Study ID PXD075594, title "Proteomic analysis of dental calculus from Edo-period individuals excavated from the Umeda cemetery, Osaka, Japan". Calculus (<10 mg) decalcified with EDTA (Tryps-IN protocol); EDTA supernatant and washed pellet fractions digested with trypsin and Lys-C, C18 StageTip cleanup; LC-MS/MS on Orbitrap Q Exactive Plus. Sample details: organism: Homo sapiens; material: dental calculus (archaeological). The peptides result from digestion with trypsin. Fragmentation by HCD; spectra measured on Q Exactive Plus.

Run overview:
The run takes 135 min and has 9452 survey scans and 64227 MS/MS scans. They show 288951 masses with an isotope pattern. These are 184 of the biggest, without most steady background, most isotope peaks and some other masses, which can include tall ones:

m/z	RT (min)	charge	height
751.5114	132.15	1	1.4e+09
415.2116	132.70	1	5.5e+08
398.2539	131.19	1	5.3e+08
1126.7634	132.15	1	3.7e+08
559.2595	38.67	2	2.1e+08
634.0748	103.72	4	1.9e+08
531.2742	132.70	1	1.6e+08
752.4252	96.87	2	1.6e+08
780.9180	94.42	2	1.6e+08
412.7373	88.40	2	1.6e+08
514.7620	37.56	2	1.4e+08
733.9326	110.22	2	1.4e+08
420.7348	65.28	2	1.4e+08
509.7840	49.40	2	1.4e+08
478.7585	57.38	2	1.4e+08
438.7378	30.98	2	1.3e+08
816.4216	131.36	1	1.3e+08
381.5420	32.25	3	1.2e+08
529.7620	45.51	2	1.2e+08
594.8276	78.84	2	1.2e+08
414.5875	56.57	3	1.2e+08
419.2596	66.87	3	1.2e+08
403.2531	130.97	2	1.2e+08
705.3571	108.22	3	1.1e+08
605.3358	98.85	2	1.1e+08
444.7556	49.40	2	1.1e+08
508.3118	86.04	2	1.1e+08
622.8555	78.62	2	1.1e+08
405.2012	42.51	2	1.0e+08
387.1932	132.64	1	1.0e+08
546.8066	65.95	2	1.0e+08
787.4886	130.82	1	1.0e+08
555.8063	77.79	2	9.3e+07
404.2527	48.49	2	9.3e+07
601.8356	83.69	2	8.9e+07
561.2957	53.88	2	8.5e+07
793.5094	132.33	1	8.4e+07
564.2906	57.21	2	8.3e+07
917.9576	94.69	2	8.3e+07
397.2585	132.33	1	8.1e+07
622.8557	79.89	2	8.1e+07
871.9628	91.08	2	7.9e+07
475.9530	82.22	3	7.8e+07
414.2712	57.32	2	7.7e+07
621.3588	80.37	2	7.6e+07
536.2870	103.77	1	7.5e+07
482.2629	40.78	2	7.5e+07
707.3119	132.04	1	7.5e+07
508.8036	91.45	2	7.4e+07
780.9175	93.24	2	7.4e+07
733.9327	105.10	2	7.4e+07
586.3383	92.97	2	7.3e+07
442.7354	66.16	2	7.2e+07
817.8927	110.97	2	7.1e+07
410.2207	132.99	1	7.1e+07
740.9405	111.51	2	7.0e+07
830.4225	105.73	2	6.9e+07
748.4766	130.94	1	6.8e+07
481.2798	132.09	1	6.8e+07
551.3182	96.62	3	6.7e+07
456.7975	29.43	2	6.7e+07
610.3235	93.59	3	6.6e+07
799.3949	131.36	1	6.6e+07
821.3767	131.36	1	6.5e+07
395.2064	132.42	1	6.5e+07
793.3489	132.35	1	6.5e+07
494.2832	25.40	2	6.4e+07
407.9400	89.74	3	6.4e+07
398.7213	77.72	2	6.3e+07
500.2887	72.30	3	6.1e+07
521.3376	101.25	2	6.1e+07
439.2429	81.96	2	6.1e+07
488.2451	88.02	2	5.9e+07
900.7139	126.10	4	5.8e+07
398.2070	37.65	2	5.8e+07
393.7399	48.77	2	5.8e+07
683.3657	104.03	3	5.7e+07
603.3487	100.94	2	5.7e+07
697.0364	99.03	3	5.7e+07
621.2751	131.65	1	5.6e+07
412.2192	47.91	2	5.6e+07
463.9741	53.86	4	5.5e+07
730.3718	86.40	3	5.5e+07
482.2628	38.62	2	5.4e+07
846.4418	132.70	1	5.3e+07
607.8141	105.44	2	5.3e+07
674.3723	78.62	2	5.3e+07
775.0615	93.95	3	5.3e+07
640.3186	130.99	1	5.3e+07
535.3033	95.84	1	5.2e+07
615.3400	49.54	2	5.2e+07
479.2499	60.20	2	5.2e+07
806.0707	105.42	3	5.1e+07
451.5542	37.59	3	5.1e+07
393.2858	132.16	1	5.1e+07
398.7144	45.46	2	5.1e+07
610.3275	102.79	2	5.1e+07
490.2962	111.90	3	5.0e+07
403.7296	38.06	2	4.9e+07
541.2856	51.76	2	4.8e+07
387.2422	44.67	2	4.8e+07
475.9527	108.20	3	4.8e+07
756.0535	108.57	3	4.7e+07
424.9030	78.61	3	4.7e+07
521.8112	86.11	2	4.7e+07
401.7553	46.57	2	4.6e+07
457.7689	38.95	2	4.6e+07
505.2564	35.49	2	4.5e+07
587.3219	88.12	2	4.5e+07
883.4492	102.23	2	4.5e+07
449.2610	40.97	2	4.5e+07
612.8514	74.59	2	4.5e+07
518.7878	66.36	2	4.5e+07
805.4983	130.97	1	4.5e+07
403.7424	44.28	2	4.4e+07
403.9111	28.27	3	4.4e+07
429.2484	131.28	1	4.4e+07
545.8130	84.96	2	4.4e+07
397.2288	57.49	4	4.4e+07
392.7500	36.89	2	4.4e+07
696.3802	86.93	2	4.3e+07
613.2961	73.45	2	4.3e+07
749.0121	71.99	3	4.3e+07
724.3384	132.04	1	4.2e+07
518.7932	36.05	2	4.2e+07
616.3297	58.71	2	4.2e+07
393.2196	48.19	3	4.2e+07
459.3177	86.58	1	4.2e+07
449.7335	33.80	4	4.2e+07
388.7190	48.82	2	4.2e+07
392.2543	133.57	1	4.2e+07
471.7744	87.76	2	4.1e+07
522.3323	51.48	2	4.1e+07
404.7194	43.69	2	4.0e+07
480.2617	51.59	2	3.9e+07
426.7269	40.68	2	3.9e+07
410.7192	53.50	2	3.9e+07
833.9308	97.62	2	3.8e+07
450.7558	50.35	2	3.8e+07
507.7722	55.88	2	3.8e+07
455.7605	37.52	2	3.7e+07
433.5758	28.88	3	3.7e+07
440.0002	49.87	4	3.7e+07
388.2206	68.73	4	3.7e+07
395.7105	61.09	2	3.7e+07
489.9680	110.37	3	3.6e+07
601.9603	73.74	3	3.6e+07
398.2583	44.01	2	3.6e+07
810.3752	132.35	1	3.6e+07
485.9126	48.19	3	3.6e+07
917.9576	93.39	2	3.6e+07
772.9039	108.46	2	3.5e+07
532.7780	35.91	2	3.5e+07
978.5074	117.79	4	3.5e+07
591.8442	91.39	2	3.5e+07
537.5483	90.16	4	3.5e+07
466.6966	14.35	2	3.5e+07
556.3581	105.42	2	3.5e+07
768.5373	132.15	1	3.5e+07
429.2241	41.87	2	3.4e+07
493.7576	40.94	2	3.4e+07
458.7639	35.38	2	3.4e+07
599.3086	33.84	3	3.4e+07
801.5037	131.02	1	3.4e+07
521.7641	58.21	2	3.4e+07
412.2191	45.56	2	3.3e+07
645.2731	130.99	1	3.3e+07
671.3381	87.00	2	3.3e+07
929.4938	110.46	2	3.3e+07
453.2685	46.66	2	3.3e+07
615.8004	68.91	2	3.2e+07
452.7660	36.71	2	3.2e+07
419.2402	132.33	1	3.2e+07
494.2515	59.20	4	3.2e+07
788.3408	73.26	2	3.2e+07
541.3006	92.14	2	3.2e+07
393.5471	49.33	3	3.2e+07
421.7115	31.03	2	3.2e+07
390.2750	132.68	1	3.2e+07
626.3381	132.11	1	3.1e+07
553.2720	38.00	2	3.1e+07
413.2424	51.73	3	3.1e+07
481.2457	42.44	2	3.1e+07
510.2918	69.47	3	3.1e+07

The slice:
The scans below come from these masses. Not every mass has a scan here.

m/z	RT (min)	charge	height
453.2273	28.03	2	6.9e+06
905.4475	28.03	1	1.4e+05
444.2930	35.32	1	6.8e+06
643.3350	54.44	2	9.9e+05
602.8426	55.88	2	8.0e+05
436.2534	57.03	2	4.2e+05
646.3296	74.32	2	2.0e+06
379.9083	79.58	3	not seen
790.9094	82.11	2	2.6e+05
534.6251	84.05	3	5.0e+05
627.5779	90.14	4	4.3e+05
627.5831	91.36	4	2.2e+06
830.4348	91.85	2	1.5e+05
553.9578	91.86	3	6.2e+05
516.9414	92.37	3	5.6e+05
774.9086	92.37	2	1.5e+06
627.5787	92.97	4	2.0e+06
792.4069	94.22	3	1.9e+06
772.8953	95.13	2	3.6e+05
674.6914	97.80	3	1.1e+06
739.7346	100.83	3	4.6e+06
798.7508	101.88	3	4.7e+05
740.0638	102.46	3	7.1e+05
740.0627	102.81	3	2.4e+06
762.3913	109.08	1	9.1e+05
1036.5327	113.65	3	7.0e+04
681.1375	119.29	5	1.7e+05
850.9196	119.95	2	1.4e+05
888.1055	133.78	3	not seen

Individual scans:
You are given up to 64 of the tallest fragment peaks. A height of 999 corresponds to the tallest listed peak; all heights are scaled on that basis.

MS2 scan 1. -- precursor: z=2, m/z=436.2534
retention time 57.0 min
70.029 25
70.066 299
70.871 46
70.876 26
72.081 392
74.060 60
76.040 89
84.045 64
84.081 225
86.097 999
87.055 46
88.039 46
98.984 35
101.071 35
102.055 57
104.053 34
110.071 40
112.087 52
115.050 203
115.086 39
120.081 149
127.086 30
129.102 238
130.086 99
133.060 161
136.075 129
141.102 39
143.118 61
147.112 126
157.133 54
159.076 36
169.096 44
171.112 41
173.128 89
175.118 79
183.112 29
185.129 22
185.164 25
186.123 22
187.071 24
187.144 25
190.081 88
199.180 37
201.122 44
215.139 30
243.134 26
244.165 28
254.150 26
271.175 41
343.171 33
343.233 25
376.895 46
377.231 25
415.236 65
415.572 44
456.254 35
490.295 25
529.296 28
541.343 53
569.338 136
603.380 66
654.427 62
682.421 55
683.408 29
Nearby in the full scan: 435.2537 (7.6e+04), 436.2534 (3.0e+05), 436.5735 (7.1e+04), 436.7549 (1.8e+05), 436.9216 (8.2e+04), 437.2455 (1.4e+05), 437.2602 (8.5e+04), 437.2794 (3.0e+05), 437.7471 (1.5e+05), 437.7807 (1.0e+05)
Proposed peptides:
- ADRLLIGGG	fairly confident
Fragment annotation:
y1	76.040
imm L/I	86.097
imm D	88.039
imm R-17	112.087
y2-18	115.050
y2	133.060
a2	159.076
b2	187.071
y3	190.081
b3	343.171
b4	456.254
a5	541.343
b5	569.338
a6	654.427
b6	682.421

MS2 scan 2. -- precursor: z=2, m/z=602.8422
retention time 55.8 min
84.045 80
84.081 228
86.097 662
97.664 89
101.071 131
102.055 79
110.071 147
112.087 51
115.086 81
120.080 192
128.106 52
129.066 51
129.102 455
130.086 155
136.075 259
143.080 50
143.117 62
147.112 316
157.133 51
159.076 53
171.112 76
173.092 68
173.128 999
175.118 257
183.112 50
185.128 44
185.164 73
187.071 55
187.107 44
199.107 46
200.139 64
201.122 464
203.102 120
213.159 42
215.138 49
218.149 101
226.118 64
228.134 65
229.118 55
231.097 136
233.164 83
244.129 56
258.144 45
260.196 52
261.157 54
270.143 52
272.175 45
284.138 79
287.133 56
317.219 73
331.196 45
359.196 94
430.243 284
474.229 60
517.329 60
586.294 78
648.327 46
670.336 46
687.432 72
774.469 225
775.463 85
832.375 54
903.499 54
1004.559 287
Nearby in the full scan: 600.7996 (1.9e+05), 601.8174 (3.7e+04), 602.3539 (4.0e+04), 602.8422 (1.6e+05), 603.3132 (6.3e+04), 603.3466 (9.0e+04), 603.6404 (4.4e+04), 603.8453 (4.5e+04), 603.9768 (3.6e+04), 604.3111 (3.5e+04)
Proposed peptides:
- TVTESGITVVAK	confident
Fragment annotation:
imm E-18	84.045
imm K-17	84.081
imm L/I	86.097
imm E	102.055
y1-18	129.102
y1-17	130.086
internal GI-28	143.117
y1	147.112
internal GI	171.112
a2	173.128
b2-18	183.112
y2-18	200.139
b2	201.122
internal TE-28	203.102
internal IT	215.138
y2	218.149
internal TE	231.097
internal SGI	258.144
y3	317.219
y5	517.329
b7-18	670.336
y7	687.432
y8	774.469
y10	1004.559

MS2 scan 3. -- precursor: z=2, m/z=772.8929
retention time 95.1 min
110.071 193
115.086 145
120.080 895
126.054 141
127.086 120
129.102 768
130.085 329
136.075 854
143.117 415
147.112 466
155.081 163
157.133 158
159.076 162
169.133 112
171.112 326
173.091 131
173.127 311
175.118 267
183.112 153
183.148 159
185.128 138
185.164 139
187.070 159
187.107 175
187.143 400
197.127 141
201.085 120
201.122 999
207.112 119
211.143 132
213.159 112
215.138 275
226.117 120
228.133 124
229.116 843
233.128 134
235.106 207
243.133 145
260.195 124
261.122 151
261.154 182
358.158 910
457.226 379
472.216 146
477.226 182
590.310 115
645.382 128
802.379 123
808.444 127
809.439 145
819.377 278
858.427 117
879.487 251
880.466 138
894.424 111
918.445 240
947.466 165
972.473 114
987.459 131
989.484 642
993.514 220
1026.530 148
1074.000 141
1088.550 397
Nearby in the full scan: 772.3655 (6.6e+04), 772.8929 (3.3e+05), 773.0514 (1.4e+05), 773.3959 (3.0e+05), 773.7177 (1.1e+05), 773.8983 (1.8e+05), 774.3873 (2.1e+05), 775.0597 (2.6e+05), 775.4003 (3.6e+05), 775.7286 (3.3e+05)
Proposed peptides:
- DIEVVAVNDLTDNK	confident
Fragment annotation:
y1-18	129.102
y1-17	130.085
y1	147.112
a2	201.122
b2	229.116
y2	261.154
b3	358.158
b4	457.226
y4	477.226
y5	590.310
y7	819.377
y8	918.445
y9	989.484
y10	1088.550

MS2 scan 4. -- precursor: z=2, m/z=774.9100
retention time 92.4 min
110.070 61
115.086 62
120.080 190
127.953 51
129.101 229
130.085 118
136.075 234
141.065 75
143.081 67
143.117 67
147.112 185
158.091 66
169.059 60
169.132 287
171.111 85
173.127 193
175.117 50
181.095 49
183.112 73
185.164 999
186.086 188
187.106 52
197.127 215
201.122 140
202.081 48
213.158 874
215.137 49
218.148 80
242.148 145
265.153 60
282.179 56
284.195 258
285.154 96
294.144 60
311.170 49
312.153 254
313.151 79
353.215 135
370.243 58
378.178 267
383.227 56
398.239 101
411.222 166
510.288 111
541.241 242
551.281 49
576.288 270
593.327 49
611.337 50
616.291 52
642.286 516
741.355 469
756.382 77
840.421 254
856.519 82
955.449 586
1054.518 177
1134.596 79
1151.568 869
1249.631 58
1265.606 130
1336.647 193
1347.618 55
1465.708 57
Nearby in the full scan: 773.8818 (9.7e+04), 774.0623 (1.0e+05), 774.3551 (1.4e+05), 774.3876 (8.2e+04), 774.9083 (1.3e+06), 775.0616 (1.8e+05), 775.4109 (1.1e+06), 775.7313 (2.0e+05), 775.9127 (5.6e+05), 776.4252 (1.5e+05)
Proposed peptides:
- LVANPVDVVTYC[+57.0215]AK	confident
Fragment annotation:
y1-18	129.101
y1-17	130.085
imm Y	136.075
internal VA-28	143.117
y1	147.112
internal AN-28	158.091
internal PV-28	169.132
internal VA	171.111
a2	185.164
internal AN	186.086
internal PV	197.127
y2-17	201.122
b2	213.158
y2	218.148
b3	284.195
internal VAN	285.154
internal NPV	311.170
internal PVD	312.153
a4	370.243
y3	378.178
b4	398.239
internal PVDV	411.222
internal PVDVV	510.288
y4	541.241
y10^2	576.288
internal PVDVVT	611.337
y5	642.286
y6	741.355
y7	840.421
y8	955.449
y9	1054.518
y10	1151.568
y11	1265.606
y12	1336.647

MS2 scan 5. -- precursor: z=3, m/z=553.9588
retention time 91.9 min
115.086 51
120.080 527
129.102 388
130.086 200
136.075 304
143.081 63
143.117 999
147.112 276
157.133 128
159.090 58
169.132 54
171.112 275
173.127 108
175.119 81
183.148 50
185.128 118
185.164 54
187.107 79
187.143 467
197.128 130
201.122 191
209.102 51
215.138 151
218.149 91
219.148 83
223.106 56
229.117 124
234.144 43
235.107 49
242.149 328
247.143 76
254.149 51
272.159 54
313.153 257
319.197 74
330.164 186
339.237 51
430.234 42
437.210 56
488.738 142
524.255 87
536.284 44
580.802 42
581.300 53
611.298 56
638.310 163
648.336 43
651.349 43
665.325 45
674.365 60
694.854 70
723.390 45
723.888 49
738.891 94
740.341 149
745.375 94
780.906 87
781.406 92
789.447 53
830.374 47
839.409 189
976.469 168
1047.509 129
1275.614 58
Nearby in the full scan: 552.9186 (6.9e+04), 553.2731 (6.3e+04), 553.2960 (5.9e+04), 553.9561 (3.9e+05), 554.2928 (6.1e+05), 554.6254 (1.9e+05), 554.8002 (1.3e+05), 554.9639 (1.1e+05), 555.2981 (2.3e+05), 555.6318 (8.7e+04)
Proposed peptides:
- GITIN[+0.9840]IAHVEYETAK	confident
Fragment annotation:
y1-18	129.102
y1-17	130.086
imm Y	136.075
a2	143.117
y1	147.112
internal IA-28	157.133
b2	171.112
internal IA	185.128
internal IT-28	187.143
internal IT-18	197.128
y2-17	201.122
internal AH	209.102
internal IT	215.138
y2	218.149
internal IN[+0.9840]	229.117
b3-18	254.149
b3	272.159
y3	319.197
internal TIN[+0.9840]	330.164
internal N[+0.9840]IAH	437.210
y8^2	488.738
y9^2	524.255
y10^2	580.802
y10^2 iso1	581.300
y5	611.298
y11^2	638.310
y12^2	694.854
y6	740.341
y13^2	745.375
y7	839.409
y8	976.469
y9	1047.509
y11	1275.614

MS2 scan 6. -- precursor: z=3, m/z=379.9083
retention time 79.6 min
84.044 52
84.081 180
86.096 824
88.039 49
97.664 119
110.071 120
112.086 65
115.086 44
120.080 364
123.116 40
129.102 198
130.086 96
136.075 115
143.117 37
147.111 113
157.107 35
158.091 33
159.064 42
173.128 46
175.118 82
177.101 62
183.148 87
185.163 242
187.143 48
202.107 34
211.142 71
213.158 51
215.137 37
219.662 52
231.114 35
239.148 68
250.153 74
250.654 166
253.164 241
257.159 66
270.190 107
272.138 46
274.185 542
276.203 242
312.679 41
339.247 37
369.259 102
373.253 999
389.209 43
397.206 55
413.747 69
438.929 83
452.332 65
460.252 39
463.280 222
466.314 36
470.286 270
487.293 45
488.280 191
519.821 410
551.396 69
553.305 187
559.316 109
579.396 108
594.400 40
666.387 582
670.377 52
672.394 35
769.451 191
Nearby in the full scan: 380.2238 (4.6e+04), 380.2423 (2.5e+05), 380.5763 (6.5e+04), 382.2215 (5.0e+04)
Proposed peptides:
- VLRPLADVRV	confident
Fragment annotation:
imm L/I	86.096
imm D	88.039
imm R-17	112.086
internal PL-28	183.148
a2	185.163
internal PL	211.142
b2	213.158
y2-17	257.159
internal LR	270.190
y2	274.185
b3	369.259
y3	373.253
internal PLAD	397.206
y8^2	463.280
b4	466.314
y4	488.280
y9^2	519.821
a5	551.396
y5	559.316
b5	579.396
y6	672.394
y7	769.451

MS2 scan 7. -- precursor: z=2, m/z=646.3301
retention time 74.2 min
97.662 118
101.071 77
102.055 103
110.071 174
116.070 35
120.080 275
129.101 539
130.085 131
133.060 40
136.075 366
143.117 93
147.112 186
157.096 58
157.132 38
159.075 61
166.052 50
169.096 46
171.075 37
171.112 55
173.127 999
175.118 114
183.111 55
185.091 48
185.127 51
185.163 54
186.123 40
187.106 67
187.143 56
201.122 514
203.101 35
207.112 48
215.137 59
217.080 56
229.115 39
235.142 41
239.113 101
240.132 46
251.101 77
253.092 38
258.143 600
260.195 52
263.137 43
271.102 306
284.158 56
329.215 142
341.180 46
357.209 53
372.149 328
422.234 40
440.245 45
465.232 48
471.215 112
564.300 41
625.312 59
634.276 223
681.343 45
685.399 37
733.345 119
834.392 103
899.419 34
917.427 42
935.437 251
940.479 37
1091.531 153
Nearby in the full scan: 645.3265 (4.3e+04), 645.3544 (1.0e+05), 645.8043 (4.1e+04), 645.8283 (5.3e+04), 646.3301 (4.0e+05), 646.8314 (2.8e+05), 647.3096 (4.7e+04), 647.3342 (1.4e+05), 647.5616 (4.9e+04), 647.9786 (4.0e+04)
Proposed peptides:
- SLGVTTVYVTHD	confident
Fragment annotation:
imm H	110.071
internal GV-28	129.101
imm Y	136.075
internal LG-28	143.117
internal GV	157.096
internal LG	171.112
a2	173.127
b2-18	183.111
internal TT-18	185.091
b2	201.122
internal TT	203.101
internal VY-28	235.142
internal TH	239.113
b3-18	240.132
y2-18	253.092
b3	258.143
internal VY	263.137
y2	271.102
a4	329.215
b4	357.209
y3	372.149
b5-18	440.245
internal TTVY	465.232
y4	471.215
y5	634.276
y6	733.345
y7	834.392
y8-18	917.427
y8	935.437
y10	1091.531

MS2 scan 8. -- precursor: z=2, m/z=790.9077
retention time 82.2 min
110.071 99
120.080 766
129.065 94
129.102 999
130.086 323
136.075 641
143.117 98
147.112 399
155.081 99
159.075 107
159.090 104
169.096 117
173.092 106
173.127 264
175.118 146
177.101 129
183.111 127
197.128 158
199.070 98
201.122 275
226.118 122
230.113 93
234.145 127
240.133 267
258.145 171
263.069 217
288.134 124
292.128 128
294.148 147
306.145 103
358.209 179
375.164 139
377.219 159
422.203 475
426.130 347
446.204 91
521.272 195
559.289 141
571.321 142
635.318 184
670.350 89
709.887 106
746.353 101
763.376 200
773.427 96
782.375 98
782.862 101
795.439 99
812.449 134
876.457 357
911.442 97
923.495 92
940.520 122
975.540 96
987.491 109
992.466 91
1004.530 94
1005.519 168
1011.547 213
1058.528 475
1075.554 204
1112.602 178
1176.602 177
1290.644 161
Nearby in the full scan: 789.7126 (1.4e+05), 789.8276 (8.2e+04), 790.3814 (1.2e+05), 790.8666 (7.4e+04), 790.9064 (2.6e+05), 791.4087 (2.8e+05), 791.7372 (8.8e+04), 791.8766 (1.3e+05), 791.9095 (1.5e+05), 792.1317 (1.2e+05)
Proposed peptides:
- LSGFTAQLQNVGAM[+15.9949]K	confident
Fragment annotation:
imm F	120.080
internal GA	129.065
y1-18	129.102
y1-17	130.086
y1	147.112
internal TA-18	155.081
internal TA	173.092
a2	173.127
b2-18	183.111
b2	201.122
b3-18	240.133
b3	258.145
internal GFT-18	288.134
internal SGF	292.128
y2	294.148
internal GFT	306.145
y4-64	358.209
y4	422.203
y5	521.272
b6-18	559.289
y6-64	571.321
y6	635.318
y7-17	746.353
y7	763.376
y8	876.457
y9-64	940.520
y9-17	987.491
y9	1004.530
y10-17	1058.528
y10	1075.554
y11-64	1112.602
y11	1176.602

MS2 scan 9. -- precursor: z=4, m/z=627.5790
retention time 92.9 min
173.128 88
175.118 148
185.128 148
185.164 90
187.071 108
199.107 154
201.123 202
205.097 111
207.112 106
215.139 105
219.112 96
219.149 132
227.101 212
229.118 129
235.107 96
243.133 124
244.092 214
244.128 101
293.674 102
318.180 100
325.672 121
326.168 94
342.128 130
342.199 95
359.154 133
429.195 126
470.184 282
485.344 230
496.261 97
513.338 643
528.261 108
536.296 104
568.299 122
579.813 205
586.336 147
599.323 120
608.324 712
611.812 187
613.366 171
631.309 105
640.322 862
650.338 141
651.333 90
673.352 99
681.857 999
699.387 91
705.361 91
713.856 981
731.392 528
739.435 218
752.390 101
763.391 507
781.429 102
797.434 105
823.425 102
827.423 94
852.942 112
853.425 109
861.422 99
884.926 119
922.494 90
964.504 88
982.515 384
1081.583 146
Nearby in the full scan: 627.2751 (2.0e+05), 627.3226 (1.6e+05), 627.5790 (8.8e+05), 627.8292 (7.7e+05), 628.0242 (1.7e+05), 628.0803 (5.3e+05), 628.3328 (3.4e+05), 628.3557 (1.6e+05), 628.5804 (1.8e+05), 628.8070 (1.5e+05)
Proposed peptides:
- KITGLPEN[+0.9840]QVFGSGTVLDTARM[+15.9949]R	leaning
- KITGLPENQ[+0.9840]VFGSGTVLDTARM[+15.9949]R	doubtful
Positional isomers that this scan does not fully resolve.
Fragment annotation (top candidate):
y1	175.118
y5-64^2	293.674
y5^2	325.672
internal PEN[+0.9840]	342.128
internal PEN[+0.9840]Q	470.184
a5	485.344
b5	513.338
y10-64^2	536.296
y10^2	568.299
y11-64^2	579.813
y5-64	586.336
y12-64^2	608.324
y11^2	611.812
y12^2	640.322
y5	650.338
y13-64^2	681.857
y13^2	713.856
y14-64^2	731.392
b7	739.435
y14^2	763.391
y15^2	827.423
y7-17	861.422
y16^2	884.926
b9-18	964.504
b9	982.515
b10	1081.583

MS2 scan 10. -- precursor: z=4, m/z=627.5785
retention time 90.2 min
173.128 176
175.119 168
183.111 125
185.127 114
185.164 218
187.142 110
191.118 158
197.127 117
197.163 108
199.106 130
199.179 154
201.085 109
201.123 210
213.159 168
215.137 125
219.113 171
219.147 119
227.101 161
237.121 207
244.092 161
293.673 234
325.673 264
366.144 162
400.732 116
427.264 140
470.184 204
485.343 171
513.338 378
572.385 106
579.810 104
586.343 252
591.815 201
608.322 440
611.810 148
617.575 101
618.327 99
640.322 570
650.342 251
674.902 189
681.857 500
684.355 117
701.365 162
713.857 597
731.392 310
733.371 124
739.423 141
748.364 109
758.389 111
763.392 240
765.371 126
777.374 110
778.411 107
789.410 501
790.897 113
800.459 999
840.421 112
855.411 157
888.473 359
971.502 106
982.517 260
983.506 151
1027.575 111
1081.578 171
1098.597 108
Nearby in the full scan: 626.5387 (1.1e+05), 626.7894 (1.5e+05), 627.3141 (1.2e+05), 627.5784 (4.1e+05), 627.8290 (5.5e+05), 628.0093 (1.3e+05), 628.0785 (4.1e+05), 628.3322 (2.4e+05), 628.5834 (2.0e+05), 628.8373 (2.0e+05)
Proposed peptides:
- KITGLPENQ[+0.9840]VFGSGTVLDTARM[+15.9949]R	tentative
- KITGLPEN[+0.9840]QVFGSGTVLDTARM[+15.9949]R	tentative
Positional isomers that this scan does not fully resolve.
Fragment annotation (top candidate):
y1	175.119
y5-64^2	293.673
y5^2	325.673
internal PENQ[+0.9840]	470.184
a5	485.343
b5	513.338
y11-64^2	579.810
y5-64	586.343
y12-64^2	608.322
y11^2	611.810
y12^2	640.322
y5	650.342
y13-64^2	681.857
y6-64	701.365
y13^2	713.857
y14-64^2	731.392
b7	739.423
y14^2	763.392
y6	765.371
b22^3	778.411
b19-17^2	971.502
b9	982.517
b10	1081.578

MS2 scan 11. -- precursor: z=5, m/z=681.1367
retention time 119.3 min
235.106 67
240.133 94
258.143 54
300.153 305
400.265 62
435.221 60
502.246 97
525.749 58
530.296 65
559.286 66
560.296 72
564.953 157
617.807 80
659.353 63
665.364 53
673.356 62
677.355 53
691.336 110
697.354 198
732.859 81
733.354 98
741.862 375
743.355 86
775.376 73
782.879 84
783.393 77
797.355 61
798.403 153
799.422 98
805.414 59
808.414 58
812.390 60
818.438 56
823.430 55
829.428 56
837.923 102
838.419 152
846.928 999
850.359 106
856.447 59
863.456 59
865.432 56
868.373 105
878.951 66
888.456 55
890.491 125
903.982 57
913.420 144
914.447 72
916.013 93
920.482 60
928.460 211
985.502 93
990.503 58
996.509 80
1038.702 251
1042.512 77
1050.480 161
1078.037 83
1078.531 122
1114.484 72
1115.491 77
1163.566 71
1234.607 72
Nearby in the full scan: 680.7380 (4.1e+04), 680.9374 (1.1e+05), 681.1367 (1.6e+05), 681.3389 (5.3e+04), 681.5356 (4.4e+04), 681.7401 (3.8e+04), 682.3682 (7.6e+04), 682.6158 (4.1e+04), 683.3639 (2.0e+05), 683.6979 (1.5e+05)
Proposed peptides:
- GSLAM[+15.9949]SAYAYTIADLYPITFALHTDHC[+57.0215]PRK at M+2	confident
Fragment annotation:
internal AY	235.106
b3-18	240.133
b3	258.143
internal IAD	300.153
y3	400.265
y8^2	525.749
internal PITFA	530.296
y4	560.296
y14^3	564.953
y10^2	617.807
y11^2	691.336
y5	697.354
y12-18^2	732.859
y12-17^2	733.354
y12^2	741.862
b8	797.355
y13^2	798.403
y6	812.390
y14-18^2	837.923
y14-17^2	838.419
y14^2	846.928
b9-18	850.359
b9	868.373
y7	913.420
y15^2	928.460
y17^2	1042.512
y8	1050.480
y18^2	1078.037
y18^2 iso1	1078.531
b11-18	1114.484
b11-18 iso1	1115.491
y9	1163.566
y10	1234.607

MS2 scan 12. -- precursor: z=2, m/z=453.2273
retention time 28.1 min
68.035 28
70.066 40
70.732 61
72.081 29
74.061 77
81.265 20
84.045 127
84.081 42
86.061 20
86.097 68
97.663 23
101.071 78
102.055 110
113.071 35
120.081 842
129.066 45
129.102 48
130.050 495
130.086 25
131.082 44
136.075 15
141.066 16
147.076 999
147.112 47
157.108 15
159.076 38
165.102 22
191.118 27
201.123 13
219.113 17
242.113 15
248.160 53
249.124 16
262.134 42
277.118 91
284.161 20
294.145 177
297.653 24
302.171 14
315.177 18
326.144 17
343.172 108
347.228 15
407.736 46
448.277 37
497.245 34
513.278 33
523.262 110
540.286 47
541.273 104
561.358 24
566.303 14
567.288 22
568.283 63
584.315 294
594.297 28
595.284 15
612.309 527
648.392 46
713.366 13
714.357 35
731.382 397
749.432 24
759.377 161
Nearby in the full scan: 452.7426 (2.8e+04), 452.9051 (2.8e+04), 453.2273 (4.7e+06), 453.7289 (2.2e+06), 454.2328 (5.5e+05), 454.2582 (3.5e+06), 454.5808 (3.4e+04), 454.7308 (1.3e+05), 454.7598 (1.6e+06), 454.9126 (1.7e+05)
Proposed peptides:
- RGEPTAFQ	fairly confident
Fragment annotation:
imm P	70.066
imm T	74.061
imm E-18	84.045
imm Q	101.071
imm E	102.055
imm F	120.081
y1-18	129.066
y1-17	130.050
y1	147.076
internal AF-28	191.118
internal AF	219.113
b5-18^2	262.134
y2-17	277.118
y2	294.145
b6-18^2	297.653
a3	315.177
b3-17	326.144
b3	343.172
a5	513.278
b5-18	523.262
b5	541.273
a6	584.315
b6-18	594.297
b6-17	595.284
b6	612.309
a7	731.382
b7	759.377

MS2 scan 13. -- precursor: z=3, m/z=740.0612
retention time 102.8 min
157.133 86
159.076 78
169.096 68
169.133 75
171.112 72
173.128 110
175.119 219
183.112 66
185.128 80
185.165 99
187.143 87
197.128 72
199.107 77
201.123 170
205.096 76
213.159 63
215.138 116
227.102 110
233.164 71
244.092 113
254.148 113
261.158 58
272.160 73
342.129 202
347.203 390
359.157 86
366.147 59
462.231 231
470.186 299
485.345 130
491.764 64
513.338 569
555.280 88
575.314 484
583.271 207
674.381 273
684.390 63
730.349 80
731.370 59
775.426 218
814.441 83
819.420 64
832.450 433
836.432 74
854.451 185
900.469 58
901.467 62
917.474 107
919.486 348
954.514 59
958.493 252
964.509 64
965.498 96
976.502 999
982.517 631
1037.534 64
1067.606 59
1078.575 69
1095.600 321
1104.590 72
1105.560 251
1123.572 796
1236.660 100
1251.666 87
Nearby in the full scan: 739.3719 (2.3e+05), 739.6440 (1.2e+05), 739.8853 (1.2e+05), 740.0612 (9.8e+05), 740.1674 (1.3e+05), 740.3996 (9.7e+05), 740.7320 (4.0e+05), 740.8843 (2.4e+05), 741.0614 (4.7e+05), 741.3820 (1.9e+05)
Proposed peptides:
- KITGLPEN[+0.9840]QIFGSGTVLDTAR	fairly confident
Fragment annotation:
internal TG	159.076
internal GL	171.112
internal TV-28	173.128
y1	175.119
internal TV-18	183.112
internal VL-28	185.165
internal IT-28	187.143
internal IT-18	197.128
internal PE-28	199.107
internal TV	201.123
internal FG	205.096
internal VL	213.159
internal IT	215.138
internal PE	227.102
internal IF-28	233.164
internal N[+0.9840]Q	244.092
internal ITG-18	254.148
internal IF	261.158
internal ITG	272.160
internal PEN[+0.9840]	342.129
y3	347.203
y4	462.231
internal PEN[+0.9840]Q	470.186
a5	485.345
b9^2	491.764
b5	513.338
y5	575.314
internal PEN[+0.9840]QI	583.271
y6	674.381
y14-18^2	731.370
y7	775.426
y8-18	814.441
y8	832.450
y9-18	901.467
y9	919.486
y10-18	958.493
b9-18	964.509
b9-17	965.498
y10	976.502
b9	982.517
a10	1067.606
b10-17	1078.575
b10	1095.600
y11-18	1105.560
y11	1123.572
y12	1236.660

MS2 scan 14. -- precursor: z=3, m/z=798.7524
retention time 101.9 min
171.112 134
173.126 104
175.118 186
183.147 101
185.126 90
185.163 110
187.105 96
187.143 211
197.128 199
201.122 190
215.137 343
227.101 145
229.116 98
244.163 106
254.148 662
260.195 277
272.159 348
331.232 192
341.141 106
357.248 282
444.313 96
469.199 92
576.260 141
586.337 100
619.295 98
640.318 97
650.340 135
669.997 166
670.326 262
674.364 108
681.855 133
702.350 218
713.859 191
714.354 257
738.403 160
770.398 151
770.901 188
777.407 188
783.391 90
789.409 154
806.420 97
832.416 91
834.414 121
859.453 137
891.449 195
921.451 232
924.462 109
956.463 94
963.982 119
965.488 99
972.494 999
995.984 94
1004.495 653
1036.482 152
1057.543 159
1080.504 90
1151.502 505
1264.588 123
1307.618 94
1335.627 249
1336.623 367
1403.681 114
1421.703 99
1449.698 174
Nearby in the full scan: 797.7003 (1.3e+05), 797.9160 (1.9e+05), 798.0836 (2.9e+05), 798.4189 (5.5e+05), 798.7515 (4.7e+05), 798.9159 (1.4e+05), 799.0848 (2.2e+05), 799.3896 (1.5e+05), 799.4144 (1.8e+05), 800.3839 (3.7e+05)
Proposed peptides:
- ITGLPENQIFGSGTVLDTARM[+15.9949]R at M+2	fairly confident
Fragment annotation:
y1	175.118
a2	187.143
b2-18	197.128
b2	215.137
a3	244.163
b3-18	254.148
b3	272.159
internal PEN	341.141
internal PENQ	469.199
y5-64	586.337
y12^2	640.318
y5	650.340
y13-64^2	681.855
y13^2	713.859
y14-64^2	738.403
y14^2	770.398
y14^2 iso1	770.901
y16-64^2	859.453
y16^2	891.449
y18-64^2	972.494
y18-17^2	995.984
y18^2	1004.495

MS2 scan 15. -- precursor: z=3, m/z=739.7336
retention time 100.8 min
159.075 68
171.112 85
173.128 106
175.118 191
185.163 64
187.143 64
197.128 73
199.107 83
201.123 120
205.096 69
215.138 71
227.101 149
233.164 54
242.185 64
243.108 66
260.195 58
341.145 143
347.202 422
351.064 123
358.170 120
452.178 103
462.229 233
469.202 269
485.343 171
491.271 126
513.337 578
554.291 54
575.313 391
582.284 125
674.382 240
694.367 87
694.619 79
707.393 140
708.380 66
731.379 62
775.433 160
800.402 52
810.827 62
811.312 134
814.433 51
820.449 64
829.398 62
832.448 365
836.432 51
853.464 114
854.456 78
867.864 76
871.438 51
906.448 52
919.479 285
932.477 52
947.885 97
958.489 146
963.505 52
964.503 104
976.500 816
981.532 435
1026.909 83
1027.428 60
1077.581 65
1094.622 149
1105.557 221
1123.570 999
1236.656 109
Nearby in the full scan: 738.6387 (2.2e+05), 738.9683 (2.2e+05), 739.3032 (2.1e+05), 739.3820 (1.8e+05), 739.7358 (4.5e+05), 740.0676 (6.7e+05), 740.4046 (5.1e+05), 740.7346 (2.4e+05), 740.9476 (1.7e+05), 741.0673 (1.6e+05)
Compared with scan 13, this peptide measures about 0.98 Da lighter. The peaks in common include scan 13's y5, y6, y7, y8, y9, y10, y11 and y12. Moved by the same mass, divided by the ion's charge: scan 13's b9 to 981.532, b9^2 to 491.271, b10 to 1094.622.
Proposed peptides:
- KITGLPENQIFGSGTVLDTAR	confident
Fragment annotation:
internal TG	159.075
internal GL	171.112
internal TV-28	173.128
y1	175.118
internal IT-28	187.143
internal IT-18	197.128
internal PE-28	199.107
internal TV	201.123
internal FG	205.096
internal IT	215.138
internal PE	227.101
b2	242.185
internal NQ	243.108
internal PEN	341.145
y3	347.202
y4	462.229
internal PENQ	469.202
a5	485.343
b9^2	491.271
b5	513.337
y5	575.313
internal PENQI	582.284
y6	674.382
y7	775.433
y8-18	814.433
y8	832.448
y9	919.479
y10-18	958.489
b9-17	964.503
y10	976.500
b9	981.532
b10-17	1077.581
b10	1094.622
y11-18	1105.557
y11	1123.570
y12	1236.656

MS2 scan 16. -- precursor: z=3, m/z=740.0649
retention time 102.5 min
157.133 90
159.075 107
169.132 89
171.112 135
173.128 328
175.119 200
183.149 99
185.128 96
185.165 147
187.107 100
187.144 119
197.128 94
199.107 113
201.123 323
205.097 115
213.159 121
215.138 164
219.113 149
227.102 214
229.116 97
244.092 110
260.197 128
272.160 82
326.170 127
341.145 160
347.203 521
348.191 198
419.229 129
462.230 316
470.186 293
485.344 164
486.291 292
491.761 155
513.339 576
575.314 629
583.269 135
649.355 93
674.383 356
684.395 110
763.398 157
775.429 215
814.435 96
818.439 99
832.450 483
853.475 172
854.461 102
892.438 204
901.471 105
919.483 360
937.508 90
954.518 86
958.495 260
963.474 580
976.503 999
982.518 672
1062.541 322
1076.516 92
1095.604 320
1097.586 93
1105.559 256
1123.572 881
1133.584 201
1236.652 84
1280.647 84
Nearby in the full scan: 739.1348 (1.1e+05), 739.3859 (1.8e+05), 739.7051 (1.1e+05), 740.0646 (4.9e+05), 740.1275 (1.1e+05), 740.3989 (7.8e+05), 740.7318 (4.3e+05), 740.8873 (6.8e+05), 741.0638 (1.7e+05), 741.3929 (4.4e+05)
Same precursor as scan 13 and at about the same time. A modification may sit on another residue here, which would move the fragments between the two sites. The peaks in common include scan 13's y5, y6, y7, y8, y9, y10, y11 and y12.
Proposed peptides:
- KITGLPENQ[+0.9840]IFGSGTVLDTAR	tentative
- KITGLPEN[+0.9840]QIFGSGTVLDTAR	tentative
Positional isomers that this scan does not fully resolve.
Fragment annotation (top candidate):
internal TG	159.075
internal GL	171.112
internal TV-28	173.128
y1	175.119
internal VL-28	185.165
internal IT-28	187.144
internal IT-18	197.128
internal PE-28	199.107
internal TV	201.123
internal FG	205.097
internal VL	213.159
internal IT	215.138
internal PE	227.102
internal LD	229.116
internal EN	244.092
internal ITG	272.160
internal PEN	341.145
y3	347.203
y4	462.230
internal PENQ[+0.9840]	470.186
a5	485.344
b9^2	491.761
b5	513.339
y5	575.314
internal PENQ[+0.9840]I	583.269
y6	674.383
y7	775.429
y8-18	814.435
y8	832.450
b8	853.475
y9-18	901.471
y9	919.483
a9	954.518
y10-18	958.495
y10	976.503
b9	982.518
b10	1095.604
y11-18	1105.559
y11	1123.572
y12	1236.652

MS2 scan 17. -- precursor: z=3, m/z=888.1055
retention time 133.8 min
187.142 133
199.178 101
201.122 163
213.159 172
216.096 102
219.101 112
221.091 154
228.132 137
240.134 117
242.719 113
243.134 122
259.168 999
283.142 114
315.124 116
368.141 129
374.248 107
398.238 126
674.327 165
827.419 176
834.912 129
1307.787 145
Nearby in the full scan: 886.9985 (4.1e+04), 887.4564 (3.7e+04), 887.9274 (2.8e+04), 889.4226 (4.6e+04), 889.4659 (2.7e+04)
Proposed peptides: unidentified

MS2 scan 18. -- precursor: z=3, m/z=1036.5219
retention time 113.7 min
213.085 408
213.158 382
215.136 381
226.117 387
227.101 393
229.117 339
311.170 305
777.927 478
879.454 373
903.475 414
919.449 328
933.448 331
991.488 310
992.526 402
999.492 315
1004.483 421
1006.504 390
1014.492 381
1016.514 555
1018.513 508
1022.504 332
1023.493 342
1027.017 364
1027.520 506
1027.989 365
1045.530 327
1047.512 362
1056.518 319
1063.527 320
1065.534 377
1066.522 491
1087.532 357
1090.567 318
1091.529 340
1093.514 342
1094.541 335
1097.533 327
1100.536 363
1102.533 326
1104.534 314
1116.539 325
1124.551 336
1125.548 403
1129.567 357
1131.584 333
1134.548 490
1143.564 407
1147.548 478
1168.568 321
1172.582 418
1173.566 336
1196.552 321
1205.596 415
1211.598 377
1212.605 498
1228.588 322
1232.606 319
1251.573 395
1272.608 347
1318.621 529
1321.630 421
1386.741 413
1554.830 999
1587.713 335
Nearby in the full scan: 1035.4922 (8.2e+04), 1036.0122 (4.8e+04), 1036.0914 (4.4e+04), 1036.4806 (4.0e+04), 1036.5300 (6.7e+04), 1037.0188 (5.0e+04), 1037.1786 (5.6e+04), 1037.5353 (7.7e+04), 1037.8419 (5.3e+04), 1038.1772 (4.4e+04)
Proposed peptides:
- VVVDKVDGSDGLTLRAEGEAHLPSASSAASPA at M+1	tentative
Fragment annotation:
b15^2	777.927
b20^2	1006.504
b10	1014.492
y21^2	1018.513
b21-17^2	1066.522
y23^2	1104.534
b22^2	1131.584
b15	1554.830

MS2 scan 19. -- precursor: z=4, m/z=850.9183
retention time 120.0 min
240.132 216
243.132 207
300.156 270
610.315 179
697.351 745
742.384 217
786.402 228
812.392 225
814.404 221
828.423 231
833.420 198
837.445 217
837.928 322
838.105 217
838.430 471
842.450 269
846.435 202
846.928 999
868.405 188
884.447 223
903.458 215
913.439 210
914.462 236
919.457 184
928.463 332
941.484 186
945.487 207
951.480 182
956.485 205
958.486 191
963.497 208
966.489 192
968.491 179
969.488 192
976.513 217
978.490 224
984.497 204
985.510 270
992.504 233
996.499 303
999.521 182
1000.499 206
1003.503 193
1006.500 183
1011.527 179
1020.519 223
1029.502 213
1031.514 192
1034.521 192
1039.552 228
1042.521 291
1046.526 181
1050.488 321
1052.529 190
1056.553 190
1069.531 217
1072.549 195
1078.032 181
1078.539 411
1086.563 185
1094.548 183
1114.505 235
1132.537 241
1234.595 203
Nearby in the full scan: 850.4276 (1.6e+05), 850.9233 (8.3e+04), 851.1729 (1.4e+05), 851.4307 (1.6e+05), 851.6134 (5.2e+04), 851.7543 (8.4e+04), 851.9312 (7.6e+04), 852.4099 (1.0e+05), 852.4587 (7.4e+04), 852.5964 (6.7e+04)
Proposed peptides:
- GSLAM[+15.9949]SAYAYTIADLYPITFALHTDHC[+57.0215]PRK at M+1	fairly confident
Fragment annotation:
b3-18	240.132
internal IAD	300.156
y5	697.351
y6	812.392
y14-18^2	837.928
y14-17^2	838.430
y14^2	846.928
y7	913.439
y15-18^2	919.457
y15^2	928.463
y16-17^2	976.513
y17^2	1042.521
y8	1050.488
y18-17^2	1069.531
y18^2	1078.032
y18^2 iso1	1078.539
b11-18	1114.505
y10	1234.595

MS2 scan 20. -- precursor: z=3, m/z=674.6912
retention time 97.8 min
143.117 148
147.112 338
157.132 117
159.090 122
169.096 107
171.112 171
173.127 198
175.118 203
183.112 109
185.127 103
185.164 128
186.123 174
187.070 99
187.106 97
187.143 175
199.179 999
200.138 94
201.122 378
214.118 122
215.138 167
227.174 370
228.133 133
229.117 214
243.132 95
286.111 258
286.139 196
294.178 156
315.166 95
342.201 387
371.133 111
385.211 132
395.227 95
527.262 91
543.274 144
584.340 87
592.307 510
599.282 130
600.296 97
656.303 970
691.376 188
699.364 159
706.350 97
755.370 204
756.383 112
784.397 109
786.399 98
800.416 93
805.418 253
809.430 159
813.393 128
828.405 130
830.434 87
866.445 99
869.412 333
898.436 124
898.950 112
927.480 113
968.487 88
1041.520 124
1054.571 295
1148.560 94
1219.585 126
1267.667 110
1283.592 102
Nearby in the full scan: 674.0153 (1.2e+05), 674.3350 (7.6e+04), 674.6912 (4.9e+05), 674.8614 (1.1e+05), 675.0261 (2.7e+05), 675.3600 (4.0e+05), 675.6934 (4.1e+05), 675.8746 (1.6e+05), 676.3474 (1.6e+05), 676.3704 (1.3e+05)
Proposed peptides:
- LLDLGVDAKEVNVGGM[+15.9949]TFK	confident
Fragment annotation:
internal LG-28	143.117
y1	147.112
internal LG	171.112
internal VN-28	186.123
internal DA	187.070
a2	199.179
internal AK	200.138
internal LD-28	201.122
internal VN	214.118
b2	227.174
internal LD	229.117
internal DLG	286.139
y2	294.178
internal DAK	315.166
b3	342.201
y3	395.227
y6-64	592.307
y5	599.282
y6	656.303
y7-64	691.376
y13^2	706.350
y7	755.370
y15^2	784.397
b16-18^2	805.418
y17-64^2	866.445
y8	869.412
y17^2	898.436
y9	968.487
b10	1054.571
b12	1267.667

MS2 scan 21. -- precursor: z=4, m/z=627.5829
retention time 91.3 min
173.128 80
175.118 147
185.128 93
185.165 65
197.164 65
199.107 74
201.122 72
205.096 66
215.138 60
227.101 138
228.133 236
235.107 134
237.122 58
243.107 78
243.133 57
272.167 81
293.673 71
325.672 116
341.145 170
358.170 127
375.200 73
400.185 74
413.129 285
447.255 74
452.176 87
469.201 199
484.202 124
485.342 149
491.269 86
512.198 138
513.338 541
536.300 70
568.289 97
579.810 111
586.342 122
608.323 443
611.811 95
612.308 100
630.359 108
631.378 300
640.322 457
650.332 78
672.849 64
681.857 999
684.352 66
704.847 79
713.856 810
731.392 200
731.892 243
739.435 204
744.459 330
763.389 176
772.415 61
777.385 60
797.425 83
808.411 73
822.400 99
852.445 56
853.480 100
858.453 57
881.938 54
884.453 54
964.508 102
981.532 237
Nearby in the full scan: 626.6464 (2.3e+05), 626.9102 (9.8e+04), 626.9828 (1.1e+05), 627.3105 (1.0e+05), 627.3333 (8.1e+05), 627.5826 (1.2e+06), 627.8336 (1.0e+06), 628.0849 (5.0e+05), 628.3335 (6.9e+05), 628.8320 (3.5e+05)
Proposed peptides:
- KITGLPENQVFGSGTVLDTARM[+15.9949]R at M+1	fairly confident
Fragment annotation:
y1	175.118
y5-64^2	293.673
y5^2	325.672
internal PEN	341.145
internal QVF	375.200
internal PENQ	469.201
a5	485.342
b9^2	491.269
b5	513.338
y10-64^2	536.300
y10^2	568.289
y11-64^2	579.810
y5-64	586.342
y12-64^2	608.323
y11^2	611.811
y11^2 iso1	612.308
y12^2	640.322
y5	650.332
y13-64^2	681.857
y13-18^2	704.847
y13^2	713.856
y14-64^2	731.392
y14-64^2 iso1	731.892
b7	739.435
y14^2	763.389
b8	853.480
b9-17	964.508
b9	981.532

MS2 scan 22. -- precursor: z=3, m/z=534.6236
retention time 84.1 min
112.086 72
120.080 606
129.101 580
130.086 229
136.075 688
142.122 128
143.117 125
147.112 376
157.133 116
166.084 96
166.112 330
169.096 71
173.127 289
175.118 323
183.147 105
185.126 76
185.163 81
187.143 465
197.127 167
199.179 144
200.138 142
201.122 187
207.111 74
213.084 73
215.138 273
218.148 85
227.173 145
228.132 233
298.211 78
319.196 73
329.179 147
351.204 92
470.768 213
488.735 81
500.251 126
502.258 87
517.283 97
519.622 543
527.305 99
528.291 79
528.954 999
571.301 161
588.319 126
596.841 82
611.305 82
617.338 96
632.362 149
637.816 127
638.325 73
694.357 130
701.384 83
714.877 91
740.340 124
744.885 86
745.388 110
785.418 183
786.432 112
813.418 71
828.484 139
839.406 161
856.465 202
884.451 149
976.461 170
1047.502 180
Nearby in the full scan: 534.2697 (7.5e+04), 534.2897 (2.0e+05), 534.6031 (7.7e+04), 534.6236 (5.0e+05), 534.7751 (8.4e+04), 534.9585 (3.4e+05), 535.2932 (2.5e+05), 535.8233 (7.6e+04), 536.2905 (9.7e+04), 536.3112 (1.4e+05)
Against scan 5, the neutral mass is about 58.01 Da lighter. The peaks in common include that scan's y2, y3, y5, y6, y7, y8, y8^2 and y9.
Proposed peptides:
- ITINIAHVEYETAK	confident
Fragment annotation:
y1-18	129.101
y1-17	130.086
imm Y	136.075
y1	147.112
a2	187.143
b2-18	197.127
y2-18	200.138
y2-17	201.122
b2	215.138
y2	218.148
y3	319.196
internal TIN	329.179
y8^2	488.735
y5	611.305
y11^2	637.816
y12^2	694.357
y6	740.340
y13^2	744.885
y13^2 iso1	745.388
y7	839.406
y8	976.461
y9	1047.502

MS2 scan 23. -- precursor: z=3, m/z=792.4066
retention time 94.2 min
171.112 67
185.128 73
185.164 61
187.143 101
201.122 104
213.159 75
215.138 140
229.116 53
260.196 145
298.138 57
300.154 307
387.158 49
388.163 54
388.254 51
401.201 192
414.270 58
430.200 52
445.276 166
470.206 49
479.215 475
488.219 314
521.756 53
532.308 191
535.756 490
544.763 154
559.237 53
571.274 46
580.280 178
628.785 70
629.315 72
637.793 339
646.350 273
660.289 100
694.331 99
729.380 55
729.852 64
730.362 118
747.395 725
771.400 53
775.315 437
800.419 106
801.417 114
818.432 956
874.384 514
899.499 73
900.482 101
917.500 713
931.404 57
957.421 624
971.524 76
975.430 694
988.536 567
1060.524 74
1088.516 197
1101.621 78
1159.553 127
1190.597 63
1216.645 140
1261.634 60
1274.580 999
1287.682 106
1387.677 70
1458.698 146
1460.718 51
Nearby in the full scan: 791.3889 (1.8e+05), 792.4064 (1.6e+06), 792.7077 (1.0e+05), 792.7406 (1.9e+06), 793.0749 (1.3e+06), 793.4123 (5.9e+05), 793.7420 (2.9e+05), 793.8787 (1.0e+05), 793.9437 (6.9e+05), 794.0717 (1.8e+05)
Proposed peptides:
- RSGETEDVTIADLAVATNSGQIK	confident
Fragment annotation:
internal AV	171.112
internal IA	185.128
internal TI-28	187.143
internal VT	201.122
internal TI	215.138
internal DL	229.116
y2	260.196
internal IAD	300.154
internal NSGQ	387.158
b7^2	388.163
y3	388.254
internal TIAD	401.201
b4	430.200
y4	445.276
b9-18^2	479.215
b9^2	488.219
y5	532.308
b10-18^2	535.756
b10^2	544.763
b11-18^2	571.274
b11^2	580.280
b12-18^2	628.785
b12^2	637.793
y6	646.350
b6	660.289
b13^2	694.331
y7-18	729.380
b14^2	729.852
y7-17	730.362
y7	747.395
b7	775.315
y8-18	800.419
y8	818.432
b8	874.384
y9-17	900.482
y9	917.500
b9-18	957.421
b9	975.430
y10	988.536
a10	1060.524
b10	1088.516
y11	1101.621
b11	1159.553
y12	1216.645
b12	1274.580
y13	1287.682
b14	1458.698

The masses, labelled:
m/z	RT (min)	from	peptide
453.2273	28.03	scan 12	RGEPTAFQ
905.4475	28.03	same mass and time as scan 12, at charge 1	RGEPTAFQ
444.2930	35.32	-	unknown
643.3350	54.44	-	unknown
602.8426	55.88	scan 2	TVTESGITVVAK
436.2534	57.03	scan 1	ADRLLIGGG
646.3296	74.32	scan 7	SLGVTTVYVTHD
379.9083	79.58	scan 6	VLRPLADVRV
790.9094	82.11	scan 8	LSGFTAQLQNVGAM[+15.9949]K
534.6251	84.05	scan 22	ITINIAHVEYETAK
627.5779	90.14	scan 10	KITGLPENQ[+0.9840]VFGSGTVLDTARM[+15.9949]R (site uncertain)
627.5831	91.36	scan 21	KITGLPENQVFGSGTVLDTARM[+15.9949]R at M+1
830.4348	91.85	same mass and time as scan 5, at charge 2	GITIN[+0.9840]IAHVEYETAK
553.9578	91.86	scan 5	GITIN[+0.9840]IAHVEYETAK
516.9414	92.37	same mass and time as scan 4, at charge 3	LVANPVDVVTYC[+57.0215]AK
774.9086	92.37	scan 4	LVANPVDVVTYC[+57.0215]AK
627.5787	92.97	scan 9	KITGLPEN[+0.9840]QVFGSGTVLDTARM[+15.9949]R (site uncertain)
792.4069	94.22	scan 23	RSGETEDVTIADLAVATNSGQIK
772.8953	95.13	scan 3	DIEVVAVNDLTDNK
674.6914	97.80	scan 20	LLDLGVDAKEVNVGGM[+15.9949]TFK
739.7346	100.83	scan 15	KITGLPENQIFGSGTVLDTAR
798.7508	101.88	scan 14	ITGLPENQIFGSGTVLDTARM[+15.9949]R at M+2
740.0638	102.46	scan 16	KITGLPENQ[+0.9840]IFGSGTVLDTAR (site uncertain)
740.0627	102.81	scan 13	KITGLPEN[+0.9840]QIFGSGTVLDTAR
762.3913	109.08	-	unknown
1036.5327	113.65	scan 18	VVVDKVDGSDGLTLRAEGEAHLPSASSAASPA at M+1 (uncertain)
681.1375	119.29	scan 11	GSLAM[+15.9949]SAYAYTIADLYPITFALHTDHC[+57.0215]PRK at M+2
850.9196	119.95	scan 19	GSLAM[+15.9949]SAYAYTIADLYPITFALHTDHC[+57.0215]PRK at M+1
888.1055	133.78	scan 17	unknown